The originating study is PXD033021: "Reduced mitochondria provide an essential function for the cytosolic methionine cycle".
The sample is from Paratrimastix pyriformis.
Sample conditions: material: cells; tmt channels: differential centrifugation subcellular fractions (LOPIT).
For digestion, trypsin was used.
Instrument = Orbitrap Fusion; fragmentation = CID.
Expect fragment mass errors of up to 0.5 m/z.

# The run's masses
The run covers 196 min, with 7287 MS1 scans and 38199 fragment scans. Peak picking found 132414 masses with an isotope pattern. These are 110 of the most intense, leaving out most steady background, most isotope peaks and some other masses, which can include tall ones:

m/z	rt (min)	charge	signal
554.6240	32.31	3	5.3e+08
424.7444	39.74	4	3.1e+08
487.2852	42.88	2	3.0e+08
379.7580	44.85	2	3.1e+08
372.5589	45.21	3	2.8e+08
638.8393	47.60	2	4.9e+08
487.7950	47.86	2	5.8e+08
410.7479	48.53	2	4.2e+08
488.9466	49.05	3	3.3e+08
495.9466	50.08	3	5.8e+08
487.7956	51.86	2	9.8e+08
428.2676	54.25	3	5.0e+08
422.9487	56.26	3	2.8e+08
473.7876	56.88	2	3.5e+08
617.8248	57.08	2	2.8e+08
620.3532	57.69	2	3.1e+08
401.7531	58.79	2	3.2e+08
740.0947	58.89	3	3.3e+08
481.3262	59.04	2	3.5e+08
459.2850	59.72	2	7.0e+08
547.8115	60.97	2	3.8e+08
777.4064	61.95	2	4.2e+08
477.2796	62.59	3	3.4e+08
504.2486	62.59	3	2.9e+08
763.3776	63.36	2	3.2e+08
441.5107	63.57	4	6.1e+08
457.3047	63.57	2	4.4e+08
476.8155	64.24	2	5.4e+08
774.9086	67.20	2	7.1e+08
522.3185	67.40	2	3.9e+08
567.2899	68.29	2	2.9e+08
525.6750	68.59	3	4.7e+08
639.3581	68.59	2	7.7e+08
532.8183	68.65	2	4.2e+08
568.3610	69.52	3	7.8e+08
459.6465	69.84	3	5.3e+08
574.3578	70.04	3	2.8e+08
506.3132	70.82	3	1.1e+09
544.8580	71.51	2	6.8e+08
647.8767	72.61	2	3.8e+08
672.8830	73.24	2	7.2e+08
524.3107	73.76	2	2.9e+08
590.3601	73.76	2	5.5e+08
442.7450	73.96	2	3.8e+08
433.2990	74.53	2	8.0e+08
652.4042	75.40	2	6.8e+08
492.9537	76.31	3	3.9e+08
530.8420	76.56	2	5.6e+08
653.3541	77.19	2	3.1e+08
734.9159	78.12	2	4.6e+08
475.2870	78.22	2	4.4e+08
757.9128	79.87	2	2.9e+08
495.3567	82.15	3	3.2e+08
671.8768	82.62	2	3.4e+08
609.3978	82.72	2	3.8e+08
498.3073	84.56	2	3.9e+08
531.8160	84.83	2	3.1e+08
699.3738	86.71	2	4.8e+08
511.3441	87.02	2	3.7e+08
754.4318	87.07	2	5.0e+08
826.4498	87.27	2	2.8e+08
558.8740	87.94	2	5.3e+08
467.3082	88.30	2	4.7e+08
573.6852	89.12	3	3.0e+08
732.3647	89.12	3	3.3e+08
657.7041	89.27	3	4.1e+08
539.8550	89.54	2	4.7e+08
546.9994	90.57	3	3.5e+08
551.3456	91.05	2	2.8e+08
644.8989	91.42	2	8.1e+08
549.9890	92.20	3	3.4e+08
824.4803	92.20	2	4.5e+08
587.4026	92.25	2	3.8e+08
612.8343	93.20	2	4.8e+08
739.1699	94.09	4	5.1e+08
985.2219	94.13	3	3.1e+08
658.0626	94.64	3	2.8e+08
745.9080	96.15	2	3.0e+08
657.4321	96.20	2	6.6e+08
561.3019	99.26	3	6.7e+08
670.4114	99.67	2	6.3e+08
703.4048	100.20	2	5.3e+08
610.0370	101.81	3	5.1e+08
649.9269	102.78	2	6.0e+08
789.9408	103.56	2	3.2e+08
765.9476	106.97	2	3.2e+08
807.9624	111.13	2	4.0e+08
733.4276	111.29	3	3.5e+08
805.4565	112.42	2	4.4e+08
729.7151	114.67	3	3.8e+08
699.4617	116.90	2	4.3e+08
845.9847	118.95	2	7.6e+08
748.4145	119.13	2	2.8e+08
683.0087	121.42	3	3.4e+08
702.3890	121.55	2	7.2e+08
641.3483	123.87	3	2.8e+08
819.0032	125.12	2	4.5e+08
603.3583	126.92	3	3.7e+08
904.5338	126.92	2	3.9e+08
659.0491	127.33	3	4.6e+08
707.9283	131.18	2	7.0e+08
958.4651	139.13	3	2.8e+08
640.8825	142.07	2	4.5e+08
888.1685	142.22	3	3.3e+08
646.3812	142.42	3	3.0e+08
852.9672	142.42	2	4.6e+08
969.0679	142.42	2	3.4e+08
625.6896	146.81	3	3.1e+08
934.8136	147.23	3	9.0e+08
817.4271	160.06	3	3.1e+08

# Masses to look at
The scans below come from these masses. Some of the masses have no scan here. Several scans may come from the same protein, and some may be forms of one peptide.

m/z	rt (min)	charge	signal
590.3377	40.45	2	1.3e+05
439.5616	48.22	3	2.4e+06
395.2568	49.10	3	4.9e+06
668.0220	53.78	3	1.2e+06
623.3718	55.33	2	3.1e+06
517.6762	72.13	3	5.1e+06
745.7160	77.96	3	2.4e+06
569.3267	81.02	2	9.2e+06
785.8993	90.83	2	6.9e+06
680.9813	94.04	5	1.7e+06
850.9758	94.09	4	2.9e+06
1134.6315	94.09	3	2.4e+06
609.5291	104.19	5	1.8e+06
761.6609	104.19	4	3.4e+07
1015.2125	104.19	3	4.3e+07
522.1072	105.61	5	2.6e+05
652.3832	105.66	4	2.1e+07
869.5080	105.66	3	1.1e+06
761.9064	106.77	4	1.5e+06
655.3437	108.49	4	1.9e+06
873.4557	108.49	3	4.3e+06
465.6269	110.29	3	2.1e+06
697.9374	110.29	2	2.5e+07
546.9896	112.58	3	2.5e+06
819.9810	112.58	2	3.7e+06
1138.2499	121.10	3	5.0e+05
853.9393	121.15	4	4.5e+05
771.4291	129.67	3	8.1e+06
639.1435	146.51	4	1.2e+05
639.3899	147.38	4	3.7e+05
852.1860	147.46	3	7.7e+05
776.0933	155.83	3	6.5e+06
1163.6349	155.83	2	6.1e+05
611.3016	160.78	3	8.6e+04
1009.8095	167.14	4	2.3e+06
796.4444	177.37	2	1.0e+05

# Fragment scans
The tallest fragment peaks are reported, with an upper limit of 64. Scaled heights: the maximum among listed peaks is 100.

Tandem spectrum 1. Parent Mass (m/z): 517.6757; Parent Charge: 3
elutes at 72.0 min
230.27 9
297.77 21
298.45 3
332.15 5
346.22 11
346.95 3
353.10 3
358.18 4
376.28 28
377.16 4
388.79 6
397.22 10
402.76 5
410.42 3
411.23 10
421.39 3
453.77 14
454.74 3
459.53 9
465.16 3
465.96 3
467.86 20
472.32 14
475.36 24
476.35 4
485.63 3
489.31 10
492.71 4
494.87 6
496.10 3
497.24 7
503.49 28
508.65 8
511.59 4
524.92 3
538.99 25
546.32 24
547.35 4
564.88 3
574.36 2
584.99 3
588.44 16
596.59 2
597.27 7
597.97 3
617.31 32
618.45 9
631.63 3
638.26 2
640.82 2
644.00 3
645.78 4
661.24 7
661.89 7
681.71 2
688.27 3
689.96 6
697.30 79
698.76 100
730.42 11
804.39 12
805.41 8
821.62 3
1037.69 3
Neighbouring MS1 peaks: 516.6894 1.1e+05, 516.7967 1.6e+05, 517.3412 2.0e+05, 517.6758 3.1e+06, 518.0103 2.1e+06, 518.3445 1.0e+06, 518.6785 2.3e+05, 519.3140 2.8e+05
Fragment matches: y1 (376.28) | y2 (475.36) | y3 (546.32) | y4 (617.31) | y5 (730.42) | y8 (1037.69) | b5 (821.62) | b5^2 (411.23) | b6^2 (467.86) | b7^2 (503.49) | b8^2 (538.99) | b9^2 (588.44) | b2-17 (497.24) | y1 M+1 (377.16) | y2 M+1 (476.35) | y3 M+1 (547.35) | y4 M+1 (618.45)
Best hit: (tmt)-QRPPLIAAVK(tmt), almost certain, 99%

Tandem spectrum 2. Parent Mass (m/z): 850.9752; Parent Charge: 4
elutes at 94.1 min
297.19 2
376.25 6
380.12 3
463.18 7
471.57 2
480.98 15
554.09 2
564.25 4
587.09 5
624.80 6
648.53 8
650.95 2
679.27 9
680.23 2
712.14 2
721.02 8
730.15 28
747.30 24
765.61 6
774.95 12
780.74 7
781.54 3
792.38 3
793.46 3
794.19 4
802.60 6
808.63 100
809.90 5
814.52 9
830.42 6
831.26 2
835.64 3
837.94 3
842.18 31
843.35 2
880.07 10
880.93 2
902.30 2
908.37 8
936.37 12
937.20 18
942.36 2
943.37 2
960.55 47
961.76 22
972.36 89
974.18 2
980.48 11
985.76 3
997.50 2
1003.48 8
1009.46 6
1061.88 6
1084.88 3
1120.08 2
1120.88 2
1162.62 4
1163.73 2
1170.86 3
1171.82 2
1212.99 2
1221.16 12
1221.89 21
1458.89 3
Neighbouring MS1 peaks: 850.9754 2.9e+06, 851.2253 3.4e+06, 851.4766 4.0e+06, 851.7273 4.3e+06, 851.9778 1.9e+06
Fragment matches: y1 (376.25) | y2 (463.18) | y3 (564.25) | y4 (679.27) | y5 (792.38) | y7 (960.55) | y7^2 (480.98) | y9 (1162.62) | y12 (1458.89) | y12^2 (730.15) | b8^2 (650.95) | b11^2 (830.42) | b12^2 (880.07) | b17^2 (1120.08) | b19^2 (1221.16) | y7-18 (942.36) | b13^2 or y16^2 (936.37) | b14^2 or b5 (972.36) | y4 M+1 (680.23) | y9 M+1 (1163.73)
Best hit: (tmt)-K(tmt)SVAQQAETEEVIAPQATTPAIDTSK(tmt), almost certain, 99%

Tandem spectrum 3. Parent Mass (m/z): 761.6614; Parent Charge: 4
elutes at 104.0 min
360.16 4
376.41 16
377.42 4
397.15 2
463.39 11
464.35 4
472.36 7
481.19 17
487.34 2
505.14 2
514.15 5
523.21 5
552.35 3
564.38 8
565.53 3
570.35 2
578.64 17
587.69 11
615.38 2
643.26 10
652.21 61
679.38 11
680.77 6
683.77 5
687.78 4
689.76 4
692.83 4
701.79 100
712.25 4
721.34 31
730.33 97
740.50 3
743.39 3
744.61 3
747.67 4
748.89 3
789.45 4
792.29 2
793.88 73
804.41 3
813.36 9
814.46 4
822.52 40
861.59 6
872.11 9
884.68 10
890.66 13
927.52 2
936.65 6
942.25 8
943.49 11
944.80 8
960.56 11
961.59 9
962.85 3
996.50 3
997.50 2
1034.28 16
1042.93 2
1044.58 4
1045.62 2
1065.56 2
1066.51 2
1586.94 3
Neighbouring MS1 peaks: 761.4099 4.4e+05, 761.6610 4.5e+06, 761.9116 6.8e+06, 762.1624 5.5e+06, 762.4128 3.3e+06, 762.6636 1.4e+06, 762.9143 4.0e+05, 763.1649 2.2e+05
Relative to scan 2, the neutral mass is about 357.26 Da lighter. Shared peaks include scan 2's y1, y2, y3, y4, y7 and y12^2.
Fragment matches: y1 (376.41) | y2 (463.39) | y3 (564.38) | y4 (679.38) | y7 (960.56) | y12^2 (730.33) | b3 (487.34) | b4 (615.38) | b5 (743.39) | b7 (943.49) | b13^2 (793.88) | y1 M+1 (377.42) | y2 M+1 (464.35) | y3 M+1 (565.53)
Best hit: (tmt)-SVAQQAETEEVIAPQATTPAIDTSK(tmt), almost certain, 99%

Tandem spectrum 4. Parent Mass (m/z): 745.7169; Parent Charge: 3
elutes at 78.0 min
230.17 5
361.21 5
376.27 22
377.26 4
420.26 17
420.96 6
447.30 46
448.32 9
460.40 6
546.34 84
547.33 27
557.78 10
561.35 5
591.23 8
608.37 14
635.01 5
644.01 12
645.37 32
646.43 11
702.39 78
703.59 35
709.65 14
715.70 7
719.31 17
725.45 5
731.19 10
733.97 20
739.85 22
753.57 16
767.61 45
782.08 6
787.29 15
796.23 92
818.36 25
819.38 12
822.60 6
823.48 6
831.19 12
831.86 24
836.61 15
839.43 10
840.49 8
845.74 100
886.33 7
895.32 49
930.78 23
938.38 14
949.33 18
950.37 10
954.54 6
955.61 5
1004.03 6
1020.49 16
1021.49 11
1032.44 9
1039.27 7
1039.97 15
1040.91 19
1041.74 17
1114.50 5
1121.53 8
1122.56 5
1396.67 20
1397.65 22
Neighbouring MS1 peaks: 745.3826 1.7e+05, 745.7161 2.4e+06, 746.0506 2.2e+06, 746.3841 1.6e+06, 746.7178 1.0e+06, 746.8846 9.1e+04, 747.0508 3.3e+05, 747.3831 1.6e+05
Fragment matches: y1 (376.27) | y2 (447.30) | y3 (546.34) | y4 (645.37) | y5 (702.39) | y6 (839.43) | y6^2 (420.26) | y7 (954.54) | y8 (1114.50) | y8^2 (557.78) | y9^2 (608.37) | y10^2 (644.01) | y11^2 (709.65) | y15^2 (938.38) | b1 (361.21) | b3 (591.23) | b4 (719.31) | b5 (818.36) | b6 (949.33) | b7 (1020.49) | b8 (1121.53) | b8^2 (561.35) | b10 (1396.67) | b11^2 (767.61) | b12^2 (796.23) | b13^2 (845.74) | b14^2 (895.32) | b15^2 (930.78) | y10-18^2 (635.01) | b12-17^2 or b12-18^2 (787.29) | prec-18^3 (739.85) | y1 M+1 (377.26) | y2 M+1 (448.32) | y3 M+1 (547.33) | y4 M+1 (646.43) | y5 M+1 (703.59) | b5 M+1 (819.38) | b6 M+1 (950.37) | y7 M+1 (955.61) | b7 M+1 (1021.49) | b8 M+1 (1122.56) | b10 M+1 (1397.65)
Best hit: (tmt)-MTEQVMATC(cam)DHGVVAK(tmt), almost certain, 99%

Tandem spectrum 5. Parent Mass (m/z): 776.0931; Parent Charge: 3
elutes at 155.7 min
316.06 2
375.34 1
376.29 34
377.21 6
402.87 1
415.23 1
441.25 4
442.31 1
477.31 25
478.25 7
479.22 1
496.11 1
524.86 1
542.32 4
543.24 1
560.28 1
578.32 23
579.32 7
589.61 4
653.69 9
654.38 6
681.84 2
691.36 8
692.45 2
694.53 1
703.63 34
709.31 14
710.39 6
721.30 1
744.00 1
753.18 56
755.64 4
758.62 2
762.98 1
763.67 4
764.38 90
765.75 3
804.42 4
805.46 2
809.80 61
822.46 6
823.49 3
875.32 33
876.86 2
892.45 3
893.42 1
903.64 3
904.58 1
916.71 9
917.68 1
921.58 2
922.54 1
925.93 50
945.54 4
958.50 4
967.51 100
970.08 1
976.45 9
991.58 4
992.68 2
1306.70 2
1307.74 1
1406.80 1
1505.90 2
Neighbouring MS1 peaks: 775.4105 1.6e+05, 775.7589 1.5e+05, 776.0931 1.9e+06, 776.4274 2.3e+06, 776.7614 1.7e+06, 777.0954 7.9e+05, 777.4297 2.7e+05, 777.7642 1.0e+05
Fragment matches: y1 (376.29) | y2 (477.31) | y3 (578.32) | y4 (709.31) | y5 (822.46) | y6 (921.58) | b1 (377.21) | b6 (892.45) | b7 (991.58) | b10^2 (653.69) | b11^2 (703.63) | b12^2 (753.18) | b13^2 (809.80) | b14^2 (875.32) | b15^2 (925.93) | b16^2 (976.45) | y4-18 (691.36) | y5-18 (804.42) | y6-18 (903.64) | b15-18^2 (916.71) | y3 M+1 (579.32) | y4 M+1 (710.39) | y5-18 M+1 (805.46) | y5 M+1 (823.49) | b6 M+1 (893.42) | y6-18 M+1 (904.58) | y6 M+1 (922.54) | b7 M+1 (992.68)
Best hit: (tmt)-FESGIEVGEEVVLMTTK(tmt), almost certain, 99%

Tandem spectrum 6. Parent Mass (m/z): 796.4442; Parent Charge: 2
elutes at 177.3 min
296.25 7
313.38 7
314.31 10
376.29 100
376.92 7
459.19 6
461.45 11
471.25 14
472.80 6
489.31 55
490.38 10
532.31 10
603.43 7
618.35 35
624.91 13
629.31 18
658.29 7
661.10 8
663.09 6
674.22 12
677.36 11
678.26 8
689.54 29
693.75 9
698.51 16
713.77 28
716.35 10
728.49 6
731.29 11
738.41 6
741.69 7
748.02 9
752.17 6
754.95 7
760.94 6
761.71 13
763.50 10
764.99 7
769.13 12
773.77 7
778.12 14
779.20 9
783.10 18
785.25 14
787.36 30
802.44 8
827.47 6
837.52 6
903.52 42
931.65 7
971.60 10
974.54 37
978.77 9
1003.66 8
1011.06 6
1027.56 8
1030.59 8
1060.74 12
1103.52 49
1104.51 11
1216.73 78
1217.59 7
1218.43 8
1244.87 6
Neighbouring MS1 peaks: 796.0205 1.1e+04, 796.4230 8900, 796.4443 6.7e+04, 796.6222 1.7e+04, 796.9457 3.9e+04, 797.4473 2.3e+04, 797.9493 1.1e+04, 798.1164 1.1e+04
Fragment matches: y1 (376.29) | y2 (489.31) | y3 (618.35) | y4 (689.54) | y5 (802.44) | y6 (931.65) | y7 (1060.74) | b3 (314.31) | b4 (461.45) | b5 (532.31) | b8 (903.52) | b9 (974.54) | b10 (1103.52) | b11 (1216.73) | b3-18 (296.25) | prec-18^2 (787.36) | y2 M+1 (490.38) | b10 M+1 (1104.51) | b11 M+1 (1217.59)
Best hit: (ac)-ASLFAEELAELK(tmt), almost certain, 99%

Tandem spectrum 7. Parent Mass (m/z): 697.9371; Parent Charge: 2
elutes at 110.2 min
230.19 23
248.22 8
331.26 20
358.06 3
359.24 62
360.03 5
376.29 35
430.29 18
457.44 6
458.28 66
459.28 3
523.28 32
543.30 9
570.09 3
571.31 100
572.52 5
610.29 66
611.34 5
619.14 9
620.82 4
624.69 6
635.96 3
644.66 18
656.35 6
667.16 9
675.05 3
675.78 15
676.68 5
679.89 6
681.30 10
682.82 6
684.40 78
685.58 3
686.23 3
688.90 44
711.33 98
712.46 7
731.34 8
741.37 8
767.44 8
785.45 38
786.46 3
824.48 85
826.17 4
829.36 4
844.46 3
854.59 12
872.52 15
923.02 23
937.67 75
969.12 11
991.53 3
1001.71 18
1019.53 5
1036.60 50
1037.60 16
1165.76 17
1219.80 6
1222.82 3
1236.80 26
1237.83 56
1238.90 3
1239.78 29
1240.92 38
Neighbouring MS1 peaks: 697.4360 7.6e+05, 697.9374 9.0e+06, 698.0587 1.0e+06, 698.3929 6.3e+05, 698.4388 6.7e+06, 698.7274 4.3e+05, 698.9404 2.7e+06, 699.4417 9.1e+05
Fragment matches: y1 (376.29) | y2 (523.28) | y3 (610.29) | y4 (711.33) | y5 (824.48) | y6 (937.67) | y7 (1036.60) | b1 (359.24) | b2 (458.28) | b3 (571.31) | b4 (684.40) | b5 (785.45) | b6 (872.52) | b7 (1019.53) | b5-18 (767.44) | b6-18 (854.59) | a1 (331.26) | a2 (430.29) | a3 (543.30) | a4 (656.35) | a6 (844.46) | a7 (991.53) | prec-18^2 (688.90) | b2 M+1 (459.28) | y3 M+1 (611.34) | b4 M+1 (685.58) | y4 M+1 (712.46) | b5 M+1 (786.46) | y7 M+1 (1037.60)
Best hit: (tmt)-EVLLTSFK(tmt), almost certain, 99%

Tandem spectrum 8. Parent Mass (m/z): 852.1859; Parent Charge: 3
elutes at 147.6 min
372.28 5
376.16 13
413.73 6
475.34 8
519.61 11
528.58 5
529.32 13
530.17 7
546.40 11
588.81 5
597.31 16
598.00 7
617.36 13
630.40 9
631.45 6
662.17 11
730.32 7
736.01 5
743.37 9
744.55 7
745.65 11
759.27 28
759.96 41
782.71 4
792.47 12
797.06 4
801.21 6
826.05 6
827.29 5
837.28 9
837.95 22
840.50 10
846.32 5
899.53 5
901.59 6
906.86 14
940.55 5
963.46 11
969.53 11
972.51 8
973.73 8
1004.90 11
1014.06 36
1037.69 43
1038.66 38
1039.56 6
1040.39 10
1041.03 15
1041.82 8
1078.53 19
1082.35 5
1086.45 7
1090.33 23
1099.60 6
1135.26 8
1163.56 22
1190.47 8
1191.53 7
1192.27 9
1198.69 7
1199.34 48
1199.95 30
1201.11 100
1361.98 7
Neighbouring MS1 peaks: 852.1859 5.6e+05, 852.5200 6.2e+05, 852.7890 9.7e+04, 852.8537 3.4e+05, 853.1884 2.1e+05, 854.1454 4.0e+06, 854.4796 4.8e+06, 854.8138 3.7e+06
Compared with scan 1, this peptide measures about 1003.53 Da heavier. Recurring here: that scan's y1, y2, y3, y4 and y8. Moved by the same mass, divided by the ion's charge: scan 1's b6^2 to 969.53 (b16^2 here), b8^2 to 1041.03 (b18^2 here), b9^2 to 1090.33 (b19^2 here).
Fragment matches: y1 (376.16) | y2 (475.34) | y3 (546.40) | y4 (617.36) | y7 (940.55) | y8 (1037.69) | y8^2 (519.61) | y9^2 (597.31) | y10^2 (662.17) | y12^2 (792.47) | y15^2 (906.86) | y16^2 (963.46) | y17^2 (1014.06) | y18^2 (1078.53) | b3 (529.32) | b4 (630.40) | b5 (743.37) | b7 (901.59) | b8 (972.51) | b12^2 (759.27) | b16^2 (969.53) | b18^2 (1041.03) | b19^2 (1090.33) | a2 (372.28) | b17^2 or y17-18^2 (1004.90)
Best hit: (tmt)-GLETLTGALFQ(deam)RPPLIAAVK(tmt), highly likely, 95%

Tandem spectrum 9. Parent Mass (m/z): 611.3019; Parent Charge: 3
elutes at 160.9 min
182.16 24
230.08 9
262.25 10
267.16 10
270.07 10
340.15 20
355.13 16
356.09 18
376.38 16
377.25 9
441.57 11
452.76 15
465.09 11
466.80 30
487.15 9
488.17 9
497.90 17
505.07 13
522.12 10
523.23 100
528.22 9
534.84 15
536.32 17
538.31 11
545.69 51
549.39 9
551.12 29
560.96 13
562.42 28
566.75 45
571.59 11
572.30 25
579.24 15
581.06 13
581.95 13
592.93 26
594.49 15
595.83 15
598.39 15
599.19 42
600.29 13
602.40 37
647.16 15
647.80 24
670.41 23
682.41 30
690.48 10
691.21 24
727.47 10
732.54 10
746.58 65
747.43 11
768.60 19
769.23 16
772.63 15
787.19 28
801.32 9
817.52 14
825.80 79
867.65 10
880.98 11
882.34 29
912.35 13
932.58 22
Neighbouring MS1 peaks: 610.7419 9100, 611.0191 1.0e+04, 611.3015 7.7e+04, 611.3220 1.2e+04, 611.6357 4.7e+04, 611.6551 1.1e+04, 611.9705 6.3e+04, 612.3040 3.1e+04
Fragment matches: y1 (182.16) | y3 (340.15) | y7 (787.19) | b3 (528.22) | b4 (599.19) | b5 (746.58) | b6 (932.58) | b6^2 (466.80) | b7^2 (523.23) | b8^2 (566.75) | b9^2 (647.16) | b13^2 (825.80) | b4 M+1 (600.29) | b5 M+1 (747.43)
Best hit: (tmt)-NLAAFWISC(cam)EAGTY, almost certain, 99%

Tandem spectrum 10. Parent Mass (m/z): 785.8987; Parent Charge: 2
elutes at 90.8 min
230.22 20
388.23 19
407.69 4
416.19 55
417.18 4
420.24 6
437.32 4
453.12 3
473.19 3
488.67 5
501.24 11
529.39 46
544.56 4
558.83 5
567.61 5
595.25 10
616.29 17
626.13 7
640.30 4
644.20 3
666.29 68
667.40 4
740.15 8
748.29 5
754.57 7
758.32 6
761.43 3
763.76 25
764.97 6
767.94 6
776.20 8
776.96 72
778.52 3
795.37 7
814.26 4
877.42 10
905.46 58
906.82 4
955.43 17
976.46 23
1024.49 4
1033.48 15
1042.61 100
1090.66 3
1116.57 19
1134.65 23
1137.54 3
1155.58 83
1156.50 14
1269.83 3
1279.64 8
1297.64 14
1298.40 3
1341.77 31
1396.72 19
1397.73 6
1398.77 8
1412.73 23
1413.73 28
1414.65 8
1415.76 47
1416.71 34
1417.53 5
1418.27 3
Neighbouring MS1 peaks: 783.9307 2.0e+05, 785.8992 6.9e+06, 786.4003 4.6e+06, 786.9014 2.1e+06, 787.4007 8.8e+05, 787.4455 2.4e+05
Fragment matches: y3 (437.32) | y5 (595.25) | y6 (666.29) | y7 (795.37) | y8 (955.43) | y9 (1042.61) | y10 (1155.58) | b1 (416.19) | b2 (529.39) | b3 (616.29) | b5 (905.46) | b6 (976.46) | b7 (1033.48) | b8 (1134.65) | b9 (1297.64) | b10 (1396.72) | y3-17 (420.24) | y9-18 (1024.49) | y10-18 (1137.54) | b4-18 (758.32) | b8-18 (1116.57) | b9-18 (1279.64) | a1 (388.23) | a2 (501.24) | a5 (877.42) | prec-18^2 (776.96) | b1 M+1 (417.18) | y6 M+1 (667.40) | y10 M+1 (1156.50) | b10 M+1 (1397.73)
Best hit: (tmt)-WISC(cam)EAGTYVR, almost certain, 99%

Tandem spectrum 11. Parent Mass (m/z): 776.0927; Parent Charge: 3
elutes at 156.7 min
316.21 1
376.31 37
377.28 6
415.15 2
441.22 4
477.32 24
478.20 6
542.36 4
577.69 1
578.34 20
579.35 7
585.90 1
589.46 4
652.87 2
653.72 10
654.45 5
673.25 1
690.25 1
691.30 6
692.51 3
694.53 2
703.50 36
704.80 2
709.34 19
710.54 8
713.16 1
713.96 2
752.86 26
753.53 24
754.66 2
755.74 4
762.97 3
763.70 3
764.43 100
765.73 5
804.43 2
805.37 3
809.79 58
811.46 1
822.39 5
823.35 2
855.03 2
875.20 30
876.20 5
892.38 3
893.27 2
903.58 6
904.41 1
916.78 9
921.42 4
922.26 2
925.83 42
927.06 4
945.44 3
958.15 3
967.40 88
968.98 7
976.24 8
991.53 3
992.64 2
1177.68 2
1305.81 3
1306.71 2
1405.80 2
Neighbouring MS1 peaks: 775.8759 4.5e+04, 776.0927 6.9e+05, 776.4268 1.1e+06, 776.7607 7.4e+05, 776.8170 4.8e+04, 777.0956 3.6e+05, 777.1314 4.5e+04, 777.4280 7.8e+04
Same precursor as scan 5. Recurring here: scan 5's b14^2, b15^2, y1, y2, y3, y4, y5 and y6.
Fragment matches: y1 (376.31) | y2 (477.32) | y3 (578.34) | y4 (709.34) | y5 (822.39) | y6 (921.42) | b6 (892.38) | b7 (991.53) | b9^2 (589.46) | b10^2 (653.72) | b11^2 (703.50) | b12^2 (752.86) | b13^2 (809.79) | b14^2 (875.20) | b15^2 (925.83) | y4-18 (691.30) | y5-18 (804.43) | y5-17 (805.37) | y6-18 (903.58) | b15-18^2 (916.78) | y3 M+1 (579.35) | y5 M+1 (823.35) | b6 M+1 (893.27) | y6-18 M+1 (904.41) | y6 M+1 (922.26) | b7 M+1 (992.64)
Best hit: (tmt)-FESGIEVGEEVVLMTTK(tmt), almost certain, 99%

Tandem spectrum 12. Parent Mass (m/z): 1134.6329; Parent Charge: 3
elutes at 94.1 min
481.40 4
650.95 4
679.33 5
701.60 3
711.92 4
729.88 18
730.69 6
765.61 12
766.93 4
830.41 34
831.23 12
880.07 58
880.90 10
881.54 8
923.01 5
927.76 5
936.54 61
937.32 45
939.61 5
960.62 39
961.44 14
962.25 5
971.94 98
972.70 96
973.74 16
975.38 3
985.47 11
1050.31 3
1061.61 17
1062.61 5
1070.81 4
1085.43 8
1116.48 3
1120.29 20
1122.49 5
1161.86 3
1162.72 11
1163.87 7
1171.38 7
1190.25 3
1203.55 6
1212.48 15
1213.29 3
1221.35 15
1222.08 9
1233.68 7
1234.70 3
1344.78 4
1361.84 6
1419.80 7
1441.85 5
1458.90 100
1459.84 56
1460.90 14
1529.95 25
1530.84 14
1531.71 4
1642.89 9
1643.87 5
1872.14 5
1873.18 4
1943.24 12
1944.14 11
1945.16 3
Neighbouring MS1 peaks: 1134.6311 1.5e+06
Fragment matches: y4 (679.33) | y7 (960.62) | y8 (1061.61) | y9 (1162.72) | y10 (1233.68) | y12 (1458.90) | y12^2 (729.88) | y13 (1529.95) | y13^2 (765.61) | b8^2 (650.95) | b9^2 (701.60) | b11^2 (830.41) | b12^2 (880.07) | b13 (1872.14) | b14 (1943.24) | b14^2 (971.94) | b17^2 (1120.29) | b19^2 (1221.35) | y11-17 (1344.78) | y12-17 (1441.85) | b18-18^2 (1161.86) | b19-18^2 (1212.48) | y14 or b11-17 (1642.89) | y7 M+1 (961.44) | y8 M+1 (1062.61) | y9 M+1 (1163.87) | y10 M+1 (1234.70) | y12 M+1 (1459.84) | b13 M+1 (1873.18) | b14 M+1 (1944.14)
Best hit: (tmt)-K(tmt)SVAQQAETEEVIAPQATTPAIDTSK(tmt) as its M+1 isotope, almost certain, 99%

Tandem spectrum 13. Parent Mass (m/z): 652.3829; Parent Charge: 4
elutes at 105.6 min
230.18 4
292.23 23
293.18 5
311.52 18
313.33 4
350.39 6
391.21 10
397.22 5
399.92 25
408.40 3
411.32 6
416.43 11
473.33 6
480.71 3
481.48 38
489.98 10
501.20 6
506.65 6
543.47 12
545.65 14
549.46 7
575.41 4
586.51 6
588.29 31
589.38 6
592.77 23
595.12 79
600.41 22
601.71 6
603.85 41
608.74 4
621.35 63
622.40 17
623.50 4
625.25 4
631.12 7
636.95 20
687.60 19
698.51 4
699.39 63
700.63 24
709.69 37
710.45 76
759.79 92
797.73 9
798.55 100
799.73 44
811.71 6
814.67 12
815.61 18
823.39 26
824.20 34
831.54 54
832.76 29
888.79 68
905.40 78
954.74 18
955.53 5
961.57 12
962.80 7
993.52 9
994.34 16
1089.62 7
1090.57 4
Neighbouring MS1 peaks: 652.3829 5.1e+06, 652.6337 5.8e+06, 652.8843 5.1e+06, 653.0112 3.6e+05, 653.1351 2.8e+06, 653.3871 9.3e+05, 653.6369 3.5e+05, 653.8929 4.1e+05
Fragment matches: y3 (411.32) | y5 (621.35) | y7 (831.54) | y7^2 (416.43) | y11^2 (759.79) | y12^2 (823.39) | y13^2 (905.40) | y13^3 (603.85) | y14^2 (954.74) | y14^3 (636.95) | b4 (600.41) | b5 (699.39) | b6 (798.55) | b6^2 (399.92) | b7 (961.57) | b7^2 (481.48) | b8 (1089.62) | b12^2 (888.79) | b14^2 (993.52) | y12-18^2 (814.67) | a3 (473.33) | b9^2 or y8^2 (595.12) | b11^2 or y10^2 (709.69) | y5 M+1 (622.40) | b6 M+1 (799.73) | b8 M+1 (1090.57)
Best hit: (tmt)-VGDVVVYQVDDK(tmt)PIPIVHR, almost certain, 99%

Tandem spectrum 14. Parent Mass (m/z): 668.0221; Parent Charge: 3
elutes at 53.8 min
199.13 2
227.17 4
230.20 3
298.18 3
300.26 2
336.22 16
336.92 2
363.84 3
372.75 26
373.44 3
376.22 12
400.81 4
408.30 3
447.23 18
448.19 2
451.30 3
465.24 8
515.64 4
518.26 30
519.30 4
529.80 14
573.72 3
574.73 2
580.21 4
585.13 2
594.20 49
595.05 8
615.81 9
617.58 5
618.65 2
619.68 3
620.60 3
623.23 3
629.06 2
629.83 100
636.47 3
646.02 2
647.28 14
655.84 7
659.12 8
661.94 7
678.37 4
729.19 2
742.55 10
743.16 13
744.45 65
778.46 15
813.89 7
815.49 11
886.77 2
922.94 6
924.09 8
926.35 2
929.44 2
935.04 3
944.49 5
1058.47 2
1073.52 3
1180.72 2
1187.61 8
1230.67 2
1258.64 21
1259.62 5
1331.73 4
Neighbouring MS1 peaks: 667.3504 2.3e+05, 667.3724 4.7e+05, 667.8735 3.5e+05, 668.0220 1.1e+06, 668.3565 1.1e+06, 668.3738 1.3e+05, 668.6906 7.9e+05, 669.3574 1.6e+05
Fragment matches: y1 (376.22) | y2 (447.23) | y3 (518.26) | y4 (647.28) | y5 (744.45) | y5^2 (372.75) | y6 (815.49) | y6^2 (408.30) | y7 (944.49) | y8 (1073.52) | y10 (1331.73) | b4^2 (336.22) | b5^2 (400.81) | b6 (929.44) | b6^2 (465.24) | b7 (1058.47) | b7^2 (529.80) | b8 (1187.61) | b8^2 (594.20) | b9 (1258.64) | b9^2 (629.83) | b10^2 (678.37) | b11^2 (743.16) | b12^2 (778.46) | b13^2 (813.89) | y2 M+1 (448.19) | y3 M+1 (519.30) | b9 M+1 (1259.62)
Best hit: (tmt)-ARVDEEEEAPEAAK(tmt), almost certain, 99%

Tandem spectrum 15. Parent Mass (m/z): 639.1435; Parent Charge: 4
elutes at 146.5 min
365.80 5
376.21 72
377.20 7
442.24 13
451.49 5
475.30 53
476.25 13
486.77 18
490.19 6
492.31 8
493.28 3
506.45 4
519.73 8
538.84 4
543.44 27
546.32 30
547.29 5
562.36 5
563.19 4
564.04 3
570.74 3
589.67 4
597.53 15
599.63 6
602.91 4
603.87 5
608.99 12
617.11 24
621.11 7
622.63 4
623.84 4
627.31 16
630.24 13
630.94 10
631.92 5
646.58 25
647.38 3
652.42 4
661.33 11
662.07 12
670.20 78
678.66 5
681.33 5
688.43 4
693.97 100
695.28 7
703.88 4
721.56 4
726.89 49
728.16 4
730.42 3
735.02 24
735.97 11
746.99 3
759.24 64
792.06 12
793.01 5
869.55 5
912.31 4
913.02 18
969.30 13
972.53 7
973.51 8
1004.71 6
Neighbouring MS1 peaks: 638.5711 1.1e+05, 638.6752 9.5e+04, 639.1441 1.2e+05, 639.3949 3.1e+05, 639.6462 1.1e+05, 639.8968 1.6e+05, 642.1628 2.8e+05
Relative to scan 8, the neutral mass is about 0.99 Da lighter. Shared peaks include that scan's b4, b8, b12^2, b16^2, y1, y2, y3 and y9^2.
Fragment matches: y1 (376.21) | y2 (475.30) | y3 (546.32) | y5 (730.42) | y9^2 (597.53) | y10^2 (661.33) | y11^2 (735.02) | b4 (630.24) | b8 (972.53) | b8^2 (486.77) | b9^2 (543.44) | b10^2 (617.11) | b12^2 (759.24) | b15^2 (913.02) | b16^2 (969.30) | y1 M+1 (377.20) | y2 M+1 (476.25) | y3 M+1 (547.29)
Best hit: (tmt)-GLETLTGALFQRPPLIAAVK(tmt), almost certain, 99%

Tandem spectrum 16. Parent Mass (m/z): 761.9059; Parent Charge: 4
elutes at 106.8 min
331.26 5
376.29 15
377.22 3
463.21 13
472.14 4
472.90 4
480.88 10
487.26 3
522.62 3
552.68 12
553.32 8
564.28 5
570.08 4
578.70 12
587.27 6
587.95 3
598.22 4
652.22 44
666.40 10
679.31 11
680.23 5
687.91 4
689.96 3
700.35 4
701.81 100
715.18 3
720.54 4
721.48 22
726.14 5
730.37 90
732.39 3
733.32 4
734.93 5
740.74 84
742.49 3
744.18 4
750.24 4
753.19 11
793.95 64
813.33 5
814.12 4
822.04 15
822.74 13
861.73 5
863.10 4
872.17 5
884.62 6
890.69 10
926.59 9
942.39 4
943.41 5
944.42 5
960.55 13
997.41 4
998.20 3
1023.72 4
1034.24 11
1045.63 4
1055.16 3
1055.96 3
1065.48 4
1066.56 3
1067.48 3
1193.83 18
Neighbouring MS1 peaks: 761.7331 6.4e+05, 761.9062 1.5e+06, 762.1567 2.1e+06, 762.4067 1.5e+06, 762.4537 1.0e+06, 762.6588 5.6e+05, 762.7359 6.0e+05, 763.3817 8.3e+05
Fragment matches: y1 (376.29) | y2 (463.21) | y3 (564.28) | y4 (679.31) | y7 (960.55) | y7^2 (480.88) | y12^2 (730.37) | y14^2 (822.04) | b3 (487.26) | b7 (944.42) | b8 (1045.63) | b10^2 (652.22) | b11^2 (701.81) | b13^2 (793.95) | b7-18 (926.59) | b18-18^2 (1034.24) | y1 M+1 (377.22) | y4 M+1 (680.23)
Best hit: (tmt)-SVAQQ(deam)AETEEVIAPQATTPAIDTSK(tmt), about even, 45% or (tmt)-SVAQ(deam)QAETEEVIAPQATTPAIDTSK(tmt), about even, 40%

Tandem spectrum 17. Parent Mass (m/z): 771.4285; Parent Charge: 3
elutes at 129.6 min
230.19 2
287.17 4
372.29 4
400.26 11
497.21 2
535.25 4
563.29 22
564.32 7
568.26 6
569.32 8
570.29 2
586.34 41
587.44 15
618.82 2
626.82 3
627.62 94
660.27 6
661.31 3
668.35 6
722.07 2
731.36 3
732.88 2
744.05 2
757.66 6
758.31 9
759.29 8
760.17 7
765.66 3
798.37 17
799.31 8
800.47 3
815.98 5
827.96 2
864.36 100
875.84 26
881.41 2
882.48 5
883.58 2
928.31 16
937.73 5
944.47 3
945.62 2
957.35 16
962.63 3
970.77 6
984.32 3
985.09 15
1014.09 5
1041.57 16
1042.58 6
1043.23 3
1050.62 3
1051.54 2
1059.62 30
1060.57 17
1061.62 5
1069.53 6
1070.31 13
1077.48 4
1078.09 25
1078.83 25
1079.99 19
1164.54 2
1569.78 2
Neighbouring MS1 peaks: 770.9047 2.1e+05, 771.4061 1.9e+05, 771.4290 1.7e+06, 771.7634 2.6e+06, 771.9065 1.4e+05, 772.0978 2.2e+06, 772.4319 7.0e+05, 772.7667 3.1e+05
Fragment matches: y5 (586.34) | y7 (798.37) | y10^2 (627.62) | y15^2 (875.84) | y16^2 (957.35) | b1 (287.17) | b2 (400.26) | b3 (563.29) | b4 (660.27) | b7 (944.47) | b8 (1059.62) | b11^2 (758.31) | b13^2 (864.36) | b14^2 (928.31) | b17^2 (1069.53) | y5-18 (568.26) | y5-17 (569.32) | y9-17 (1050.62) | a2 (372.29) | a3 (535.25) | b8-18 or b16^2 (1041.57) | b3 M+1 (564.32) | y5-17 M+1 (570.29) | y5 M+1 (587.44) | b4 M+1 (661.31) | y7 M+1 (799.31) | b7 M+1 (945.62) | y9-17 M+1 (1051.54) | b8 M+1 (1060.57)
Best hit: (tmt)-GLYPVGQDWLRPDQIIGR, almost certain, 99%

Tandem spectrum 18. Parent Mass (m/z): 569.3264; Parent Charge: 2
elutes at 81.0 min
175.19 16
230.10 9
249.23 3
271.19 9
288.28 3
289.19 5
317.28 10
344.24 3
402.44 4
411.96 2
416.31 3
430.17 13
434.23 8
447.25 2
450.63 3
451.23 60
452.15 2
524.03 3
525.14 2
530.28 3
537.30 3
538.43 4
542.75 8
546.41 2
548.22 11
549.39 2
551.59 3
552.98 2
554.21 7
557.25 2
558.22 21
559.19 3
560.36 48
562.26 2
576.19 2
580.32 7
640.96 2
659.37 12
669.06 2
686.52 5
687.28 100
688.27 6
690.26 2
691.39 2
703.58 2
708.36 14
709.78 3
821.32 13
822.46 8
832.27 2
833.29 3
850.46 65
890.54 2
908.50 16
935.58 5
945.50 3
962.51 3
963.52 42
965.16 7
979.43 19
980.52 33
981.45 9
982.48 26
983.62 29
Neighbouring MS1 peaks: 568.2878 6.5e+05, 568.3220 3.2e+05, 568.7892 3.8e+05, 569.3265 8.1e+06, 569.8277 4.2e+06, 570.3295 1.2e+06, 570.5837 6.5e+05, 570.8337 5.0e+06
Fragment matches: y1 (175.19) | y2 (288.28) | y3 (451.23) | y4 (580.32) | y5 (708.36) | y6 (821.32) | b1 (317.28) | b2 (430.17) | b3 (558.22) | b4 (687.28) | b5 (850.46) | b6 (963.52) | y2-17 (271.19) | y3-17 (434.23) | y4-18 (562.26) | y5-18 (690.26) | b5-18 (832.27) | b5-17 (833.29) | b6-18 (945.50) | a1 (289.19) | a3 (530.28) | a4 (659.37) | a6 (935.58) | prec-18^2 (560.36) | y3 M+1 (452.15) | b3 M+1 (559.19) | b4 M+1 (688.27)
Best hit: (tmt)-SLQEYLR, almost certain, 99%

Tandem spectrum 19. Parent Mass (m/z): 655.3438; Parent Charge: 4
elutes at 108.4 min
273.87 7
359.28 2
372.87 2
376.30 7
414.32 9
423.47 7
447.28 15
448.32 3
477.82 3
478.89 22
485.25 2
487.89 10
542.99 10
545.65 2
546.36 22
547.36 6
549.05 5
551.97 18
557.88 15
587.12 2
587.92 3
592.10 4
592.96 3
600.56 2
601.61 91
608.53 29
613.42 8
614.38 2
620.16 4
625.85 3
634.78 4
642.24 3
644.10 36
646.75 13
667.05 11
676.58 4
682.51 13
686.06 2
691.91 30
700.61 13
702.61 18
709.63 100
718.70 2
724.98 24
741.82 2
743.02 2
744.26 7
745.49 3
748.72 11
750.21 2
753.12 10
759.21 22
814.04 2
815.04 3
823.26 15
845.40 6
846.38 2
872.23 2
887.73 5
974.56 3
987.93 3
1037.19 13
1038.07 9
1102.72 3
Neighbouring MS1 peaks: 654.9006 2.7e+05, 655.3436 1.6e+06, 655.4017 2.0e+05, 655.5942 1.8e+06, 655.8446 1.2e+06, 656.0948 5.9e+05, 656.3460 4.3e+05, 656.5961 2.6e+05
Compared with scan 4, this peptide measures about 383.22 Da heavier. Recurring here: scan 4's y1, y2, y3, y8^2, y9^2, y10^2 and y11^2. Moved by the same mass, divided by the ion's charge: scan 4's b3 to 974.56 (b7 here), b4 to 1102.72 (b8 here), b8^2 to 753.12 (b12^2 here), b13^2 to 1037.19 (b17^2 here).
Fragment matches: y1 (376.30) | y2 (447.28) | y3 (546.36) | y3^2 (273.87) | y7^2 (477.82) | y8^2 (557.88) | y9^2 (608.53) | y10^2 (644.10) | y11^2 (709.63) | y12^2 (759.21) | y13^2 (823.26) | y14^2 (887.73) | b2 (414.32) | b3 (485.25) | b4 (613.42) | b6 (845.40) | b7 (974.56) | b7^2 (487.89) | b8 (1102.72) | b8^2 (551.97) | b9^2 (601.61) | b10^2 (667.05) | b12^2 (753.12) | b17^2 (1037.19) | y5 or b11^2 (702.61) | y2 M+1 (448.32) | y3 M+1 (547.36) | b4 M+1 (614.38) | b6 M+1 (846.38)
Best hit: (tmt)-AIAQMTEQVMATC(cam)DHGVVAK(tmt), almost certain, 99%

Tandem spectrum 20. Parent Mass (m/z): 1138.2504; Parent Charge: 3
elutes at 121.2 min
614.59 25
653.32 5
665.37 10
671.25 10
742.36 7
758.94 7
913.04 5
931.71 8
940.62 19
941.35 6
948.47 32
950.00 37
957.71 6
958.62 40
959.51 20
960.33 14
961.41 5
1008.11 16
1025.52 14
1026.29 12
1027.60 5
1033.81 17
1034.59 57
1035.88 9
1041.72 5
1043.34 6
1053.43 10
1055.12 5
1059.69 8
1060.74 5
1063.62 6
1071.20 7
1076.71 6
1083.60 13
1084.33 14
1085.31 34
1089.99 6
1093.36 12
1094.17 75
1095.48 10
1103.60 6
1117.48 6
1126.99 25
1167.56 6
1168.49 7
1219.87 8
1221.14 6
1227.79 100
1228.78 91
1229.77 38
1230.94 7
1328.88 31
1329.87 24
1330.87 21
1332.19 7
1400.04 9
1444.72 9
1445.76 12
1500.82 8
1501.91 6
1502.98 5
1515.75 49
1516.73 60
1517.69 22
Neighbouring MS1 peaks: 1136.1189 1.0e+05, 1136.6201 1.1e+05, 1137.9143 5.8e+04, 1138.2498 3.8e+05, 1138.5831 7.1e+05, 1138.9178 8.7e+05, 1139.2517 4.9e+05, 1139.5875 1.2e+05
Fragment matches: y7 (958.62) | y8 (1059.69) | y10 (1227.79) | y10^2 (614.59) | y11 (1328.88) | y13 (1500.82) | y18^2 (950.00) | b8 (1167.56) | b10 (1444.72) | b11 (1515.75) | y8-18 (1041.72) | b27-18^2 (1445.76) | y7-18 or y18-18^2 (940.62) | y7 M+1 (959.51) | y8 M+1 (1060.74) | y10 M+1 (1228.78) | y11 M+1 (1329.87) | y13 M+1 (1501.91)
Best hit: (tmt)-EWTSGYVDYNAPAGTATATPATPATALK(tmt)E, highly likely, 90%

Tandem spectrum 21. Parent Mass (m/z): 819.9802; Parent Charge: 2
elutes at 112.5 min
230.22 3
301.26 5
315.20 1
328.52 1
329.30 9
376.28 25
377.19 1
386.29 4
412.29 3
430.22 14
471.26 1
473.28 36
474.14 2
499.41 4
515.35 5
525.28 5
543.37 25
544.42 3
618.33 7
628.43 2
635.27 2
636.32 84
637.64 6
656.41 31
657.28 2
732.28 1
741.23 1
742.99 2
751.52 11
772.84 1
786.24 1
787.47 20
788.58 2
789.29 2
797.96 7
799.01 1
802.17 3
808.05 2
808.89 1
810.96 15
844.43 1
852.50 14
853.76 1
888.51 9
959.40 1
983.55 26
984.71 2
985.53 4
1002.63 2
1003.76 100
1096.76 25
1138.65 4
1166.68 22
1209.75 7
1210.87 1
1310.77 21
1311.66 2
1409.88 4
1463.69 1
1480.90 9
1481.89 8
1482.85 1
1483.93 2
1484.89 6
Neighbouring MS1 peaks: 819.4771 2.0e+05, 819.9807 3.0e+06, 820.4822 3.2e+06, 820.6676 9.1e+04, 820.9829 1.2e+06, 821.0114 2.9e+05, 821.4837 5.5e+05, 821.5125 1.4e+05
Fragment matches: y1 (376.28) | y2 (473.28) | y3 (636.32) | y4 (751.52) | y5 (852.50) | y6 (983.55) | y7 (1096.76) | y8 (1209.75) | y9 (1310.77) | b1 (329.30) | b2 (430.22) | b3 (543.37) | b4 (656.41) | b5 (787.47) | b6 (888.51) | b7 (1003.76) | b8 (1166.68) | y3-18 (618.33) | b2-18 (412.29) | b3-18 (525.28) | b7-18 (985.53) | a1 (301.26) | a3 (515.35) | a8 (1138.65) | prec-18^2 (810.96) | y1 M+1 (377.19) | y2 M+1 (474.14) | b3 M+1 (544.42) | b4 M+1 (657.28) | b5 M+1 (788.58) | y6 M+1 (984.71) | y8 M+1 (1210.87) | y9 M+1 (1311.66)
Best hit: (tmt)-VTIIMTDYPK(tmt), almost certain, 99%

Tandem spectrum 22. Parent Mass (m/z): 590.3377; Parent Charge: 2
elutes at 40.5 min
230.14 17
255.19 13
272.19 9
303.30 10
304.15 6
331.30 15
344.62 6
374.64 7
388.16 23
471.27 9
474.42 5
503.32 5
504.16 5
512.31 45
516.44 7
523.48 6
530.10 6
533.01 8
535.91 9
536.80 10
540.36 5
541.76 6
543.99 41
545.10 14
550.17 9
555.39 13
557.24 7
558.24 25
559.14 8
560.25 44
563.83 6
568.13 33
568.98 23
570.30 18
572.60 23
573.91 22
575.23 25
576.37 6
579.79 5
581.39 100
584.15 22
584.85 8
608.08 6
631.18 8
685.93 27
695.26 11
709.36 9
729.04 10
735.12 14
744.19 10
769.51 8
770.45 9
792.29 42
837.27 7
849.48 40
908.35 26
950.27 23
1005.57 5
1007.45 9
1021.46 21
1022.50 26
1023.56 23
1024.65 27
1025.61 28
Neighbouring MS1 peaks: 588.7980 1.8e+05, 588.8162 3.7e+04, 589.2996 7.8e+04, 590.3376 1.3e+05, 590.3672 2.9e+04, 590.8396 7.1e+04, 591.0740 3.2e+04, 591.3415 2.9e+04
Fragment matches: y2 (272.19) | y7 (695.26) | y8 (792.29) | y9 (849.48) | b1 (331.30) | b2 (388.16) | b7 (837.27) | b8 (908.35) | b9 (1005.57) | a1 (303.30) | prec-18^2 (581.39)
Best hit: (tmt)-TGPPPSAAPR, highly likely, 85% or something else, less likely, 15%

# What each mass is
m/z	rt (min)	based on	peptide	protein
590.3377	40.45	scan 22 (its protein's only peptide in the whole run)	(tmt)-TGPPPSAAPR	Phosphatidylinositol N-acetylglucosaminyltransferase subunit Q (A0ABQ8USU6) (rests on one peptide)
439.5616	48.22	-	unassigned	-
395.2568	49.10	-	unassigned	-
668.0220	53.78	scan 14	(tmt)-ARVDEEEEAPEAAK(tmt)	Centromere/microtubule-binding protein cbf5 (A0ABQ8UN45)
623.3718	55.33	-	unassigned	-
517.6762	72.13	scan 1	(tmt)-QRPPLIAAVK(tmt)	Centromere/microtubule-binding protein cbf5 (A0ABQ8UN45)
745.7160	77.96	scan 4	(tmt)-MTEQVMATC(cam)DHGVVAK(tmt)	Centromere/microtubule-binding protein cbf5 (A0ABQ8UN45)
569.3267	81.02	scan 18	(tmt)-SLQEYLR	Centromere/microtubule-binding protein cbf5 (A0ABQ8UN45)
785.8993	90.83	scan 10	(tmt)-WISC(cam)EAGTYVR	Centromere/microtubule-binding protein cbf5 (A0ABQ8UN45)
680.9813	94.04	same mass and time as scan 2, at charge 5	(tmt)-K(tmt)SVAQQAETEEVIAPQATTPAIDTSK(tmt)	Centromere/microtubule-binding protein cbf5 (A0ABQ8UN45)
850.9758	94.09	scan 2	(tmt)-K(tmt)SVAQQAETEEVIAPQATTPAIDTSK(tmt)	Centromere/microtubule-binding protein cbf5 (A0ABQ8UN45)
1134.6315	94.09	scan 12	(tmt)-K(tmt)SVAQQAETEEVIAPQATTPAIDTSK(tmt) as its M+1 isotope	Centromere/microtubule-binding protein cbf5 (A0ABQ8UN45)
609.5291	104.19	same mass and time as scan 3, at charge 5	(tmt)-SVAQQAETEEVIAPQATTPAIDTSK(tmt)	Centromere/microtubule-binding protein cbf5 (A0ABQ8UN45)
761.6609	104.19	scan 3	(tmt)-SVAQQAETEEVIAPQATTPAIDTSK(tmt)	Centromere/microtubule-binding protein cbf5 (A0ABQ8UN45)
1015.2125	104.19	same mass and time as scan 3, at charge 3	(tmt)-SVAQQAETEEVIAPQATTPAIDTSK(tmt)	Centromere/microtubule-binding protein cbf5 (A0ABQ8UN45)
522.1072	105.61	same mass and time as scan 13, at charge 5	(tmt)-VGDVVVYQVDDK(tmt)PIPIVHR	Signal peptidase complex catalytic subunit SEC11 (A0ABQ8UXP8)
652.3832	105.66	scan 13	(tmt)-VGDVVVYQVDDK(tmt)PIPIVHR	Signal peptidase complex catalytic subunit SEC11 (A0ABQ8UXP8)
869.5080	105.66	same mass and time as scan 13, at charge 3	(tmt)-VGDVVVYQVDDK(tmt)PIPIVHR	Signal peptidase complex catalytic subunit SEC11 (A0ABQ8UXP8)
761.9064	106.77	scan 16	(tmt)-SVAQQ(deam)AETEEVIAPQATTPAIDTSK(tmt) (uncertain)	Centromere/microtubule-binding protein cbf5 (A0ABQ8UN45)
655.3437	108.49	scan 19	(tmt)-AIAQMTEQVMATC(cam)DHGVVAK(tmt)	Centromere/microtubule-binding protein cbf5 (A0ABQ8UN45)
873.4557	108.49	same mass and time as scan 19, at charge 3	(tmt)-AIAQMTEQVMATC(cam)DHGVVAK(tmt)	Centromere/microtubule-binding protein cbf5 (A0ABQ8UN45)
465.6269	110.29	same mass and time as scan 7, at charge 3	(tmt)-EVLLTSFK(tmt)	Centromere/microtubule-binding protein cbf5 (A0ABQ8UN45)
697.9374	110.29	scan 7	(tmt)-EVLLTSFK(tmt)	Centromere/microtubule-binding protein cbf5 (A0ABQ8UN45)
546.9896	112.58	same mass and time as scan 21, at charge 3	(tmt)-VTIIMTDYPK(tmt)	Signal peptidase complex catalytic subunit SEC11 (A0ABQ8UXP8)
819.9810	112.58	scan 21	(tmt)-VTIIMTDYPK(tmt)	Signal peptidase complex catalytic subunit SEC11 (A0ABQ8UXP8)
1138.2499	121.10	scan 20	(tmt)-EWTSGYVDYNAPAGTATATPATPATALK(tmt)E	Centromere/microtubule-binding protein cbf5 (A0ABQ8UN45)
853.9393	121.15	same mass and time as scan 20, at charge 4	(tmt)-EWTSGYVDYNAPAGTATATPATPATALK(tmt)E	Centromere/microtubule-binding protein cbf5 (A0ABQ8UN45)
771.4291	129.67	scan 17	(tmt)-GLYPVGQDWLRPDQIIGR	Signal peptidase complex catalytic subunit SEC11 (A0ABQ8UXP8)
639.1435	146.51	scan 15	(tmt)-GLETLTGALFQRPPLIAAVK(tmt)	Centromere/microtubule-binding protein cbf5 (A0ABQ8UN45)
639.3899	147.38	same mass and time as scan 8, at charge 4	(tmt)-GLETLTGALFQ(deam)RPPLIAAVK(tmt)	Centromere/microtubule-binding protein cbf5 (A0ABQ8UN45)
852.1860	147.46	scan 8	(tmt)-GLETLTGALFQ(deam)RPPLIAAVK(tmt)	Centromere/microtubule-binding protein cbf5 (A0ABQ8UN45)
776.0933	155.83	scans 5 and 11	(tmt)-FESGIEVGEEVVLMTTK(tmt)	Centromere/microtubule-binding protein cbf5 (A0ABQ8UN45)
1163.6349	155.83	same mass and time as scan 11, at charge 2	(tmt)-FESGIEVGEEVVLMTTK(tmt)	Centromere/microtubule-binding protein cbf5 (A0ABQ8UN45)
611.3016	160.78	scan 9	(tmt)-NLAAFWISC(cam)EAGTY	Centromere/microtubule-binding protein cbf5 (A0ABQ8UN45)
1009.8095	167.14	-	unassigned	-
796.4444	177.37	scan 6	(ac)-ASLFAEELAELK(tmt)	Signal peptidase complex catalytic subunit SEC11 (A0ABQ8UXP8)

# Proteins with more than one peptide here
- Scans 1, 2, 3, 4, 5, 7, 8, 9, 10, 11, 12, 14, 15, 16, 18, 19 and 20: 13 peptides of Centromere/microtubule-binding protein cbf5 (PAPYR_3224, A0ABQ8UN45). These scans cover residues 4-29, 60-66, 150-169, 190-205, 268-275, 301-317, 324-343, 389-417 and 432-445 of its 849 residues.
- Scans 6, 13, 17 and 21: 4 peptides of Signal peptidase complex catalytic subunit SEC11 (PAPYR_965, A0ABQ8UXP8). These scans cover residues 2-13, 80-98, 125-142 and 153-162 of its 180 residues.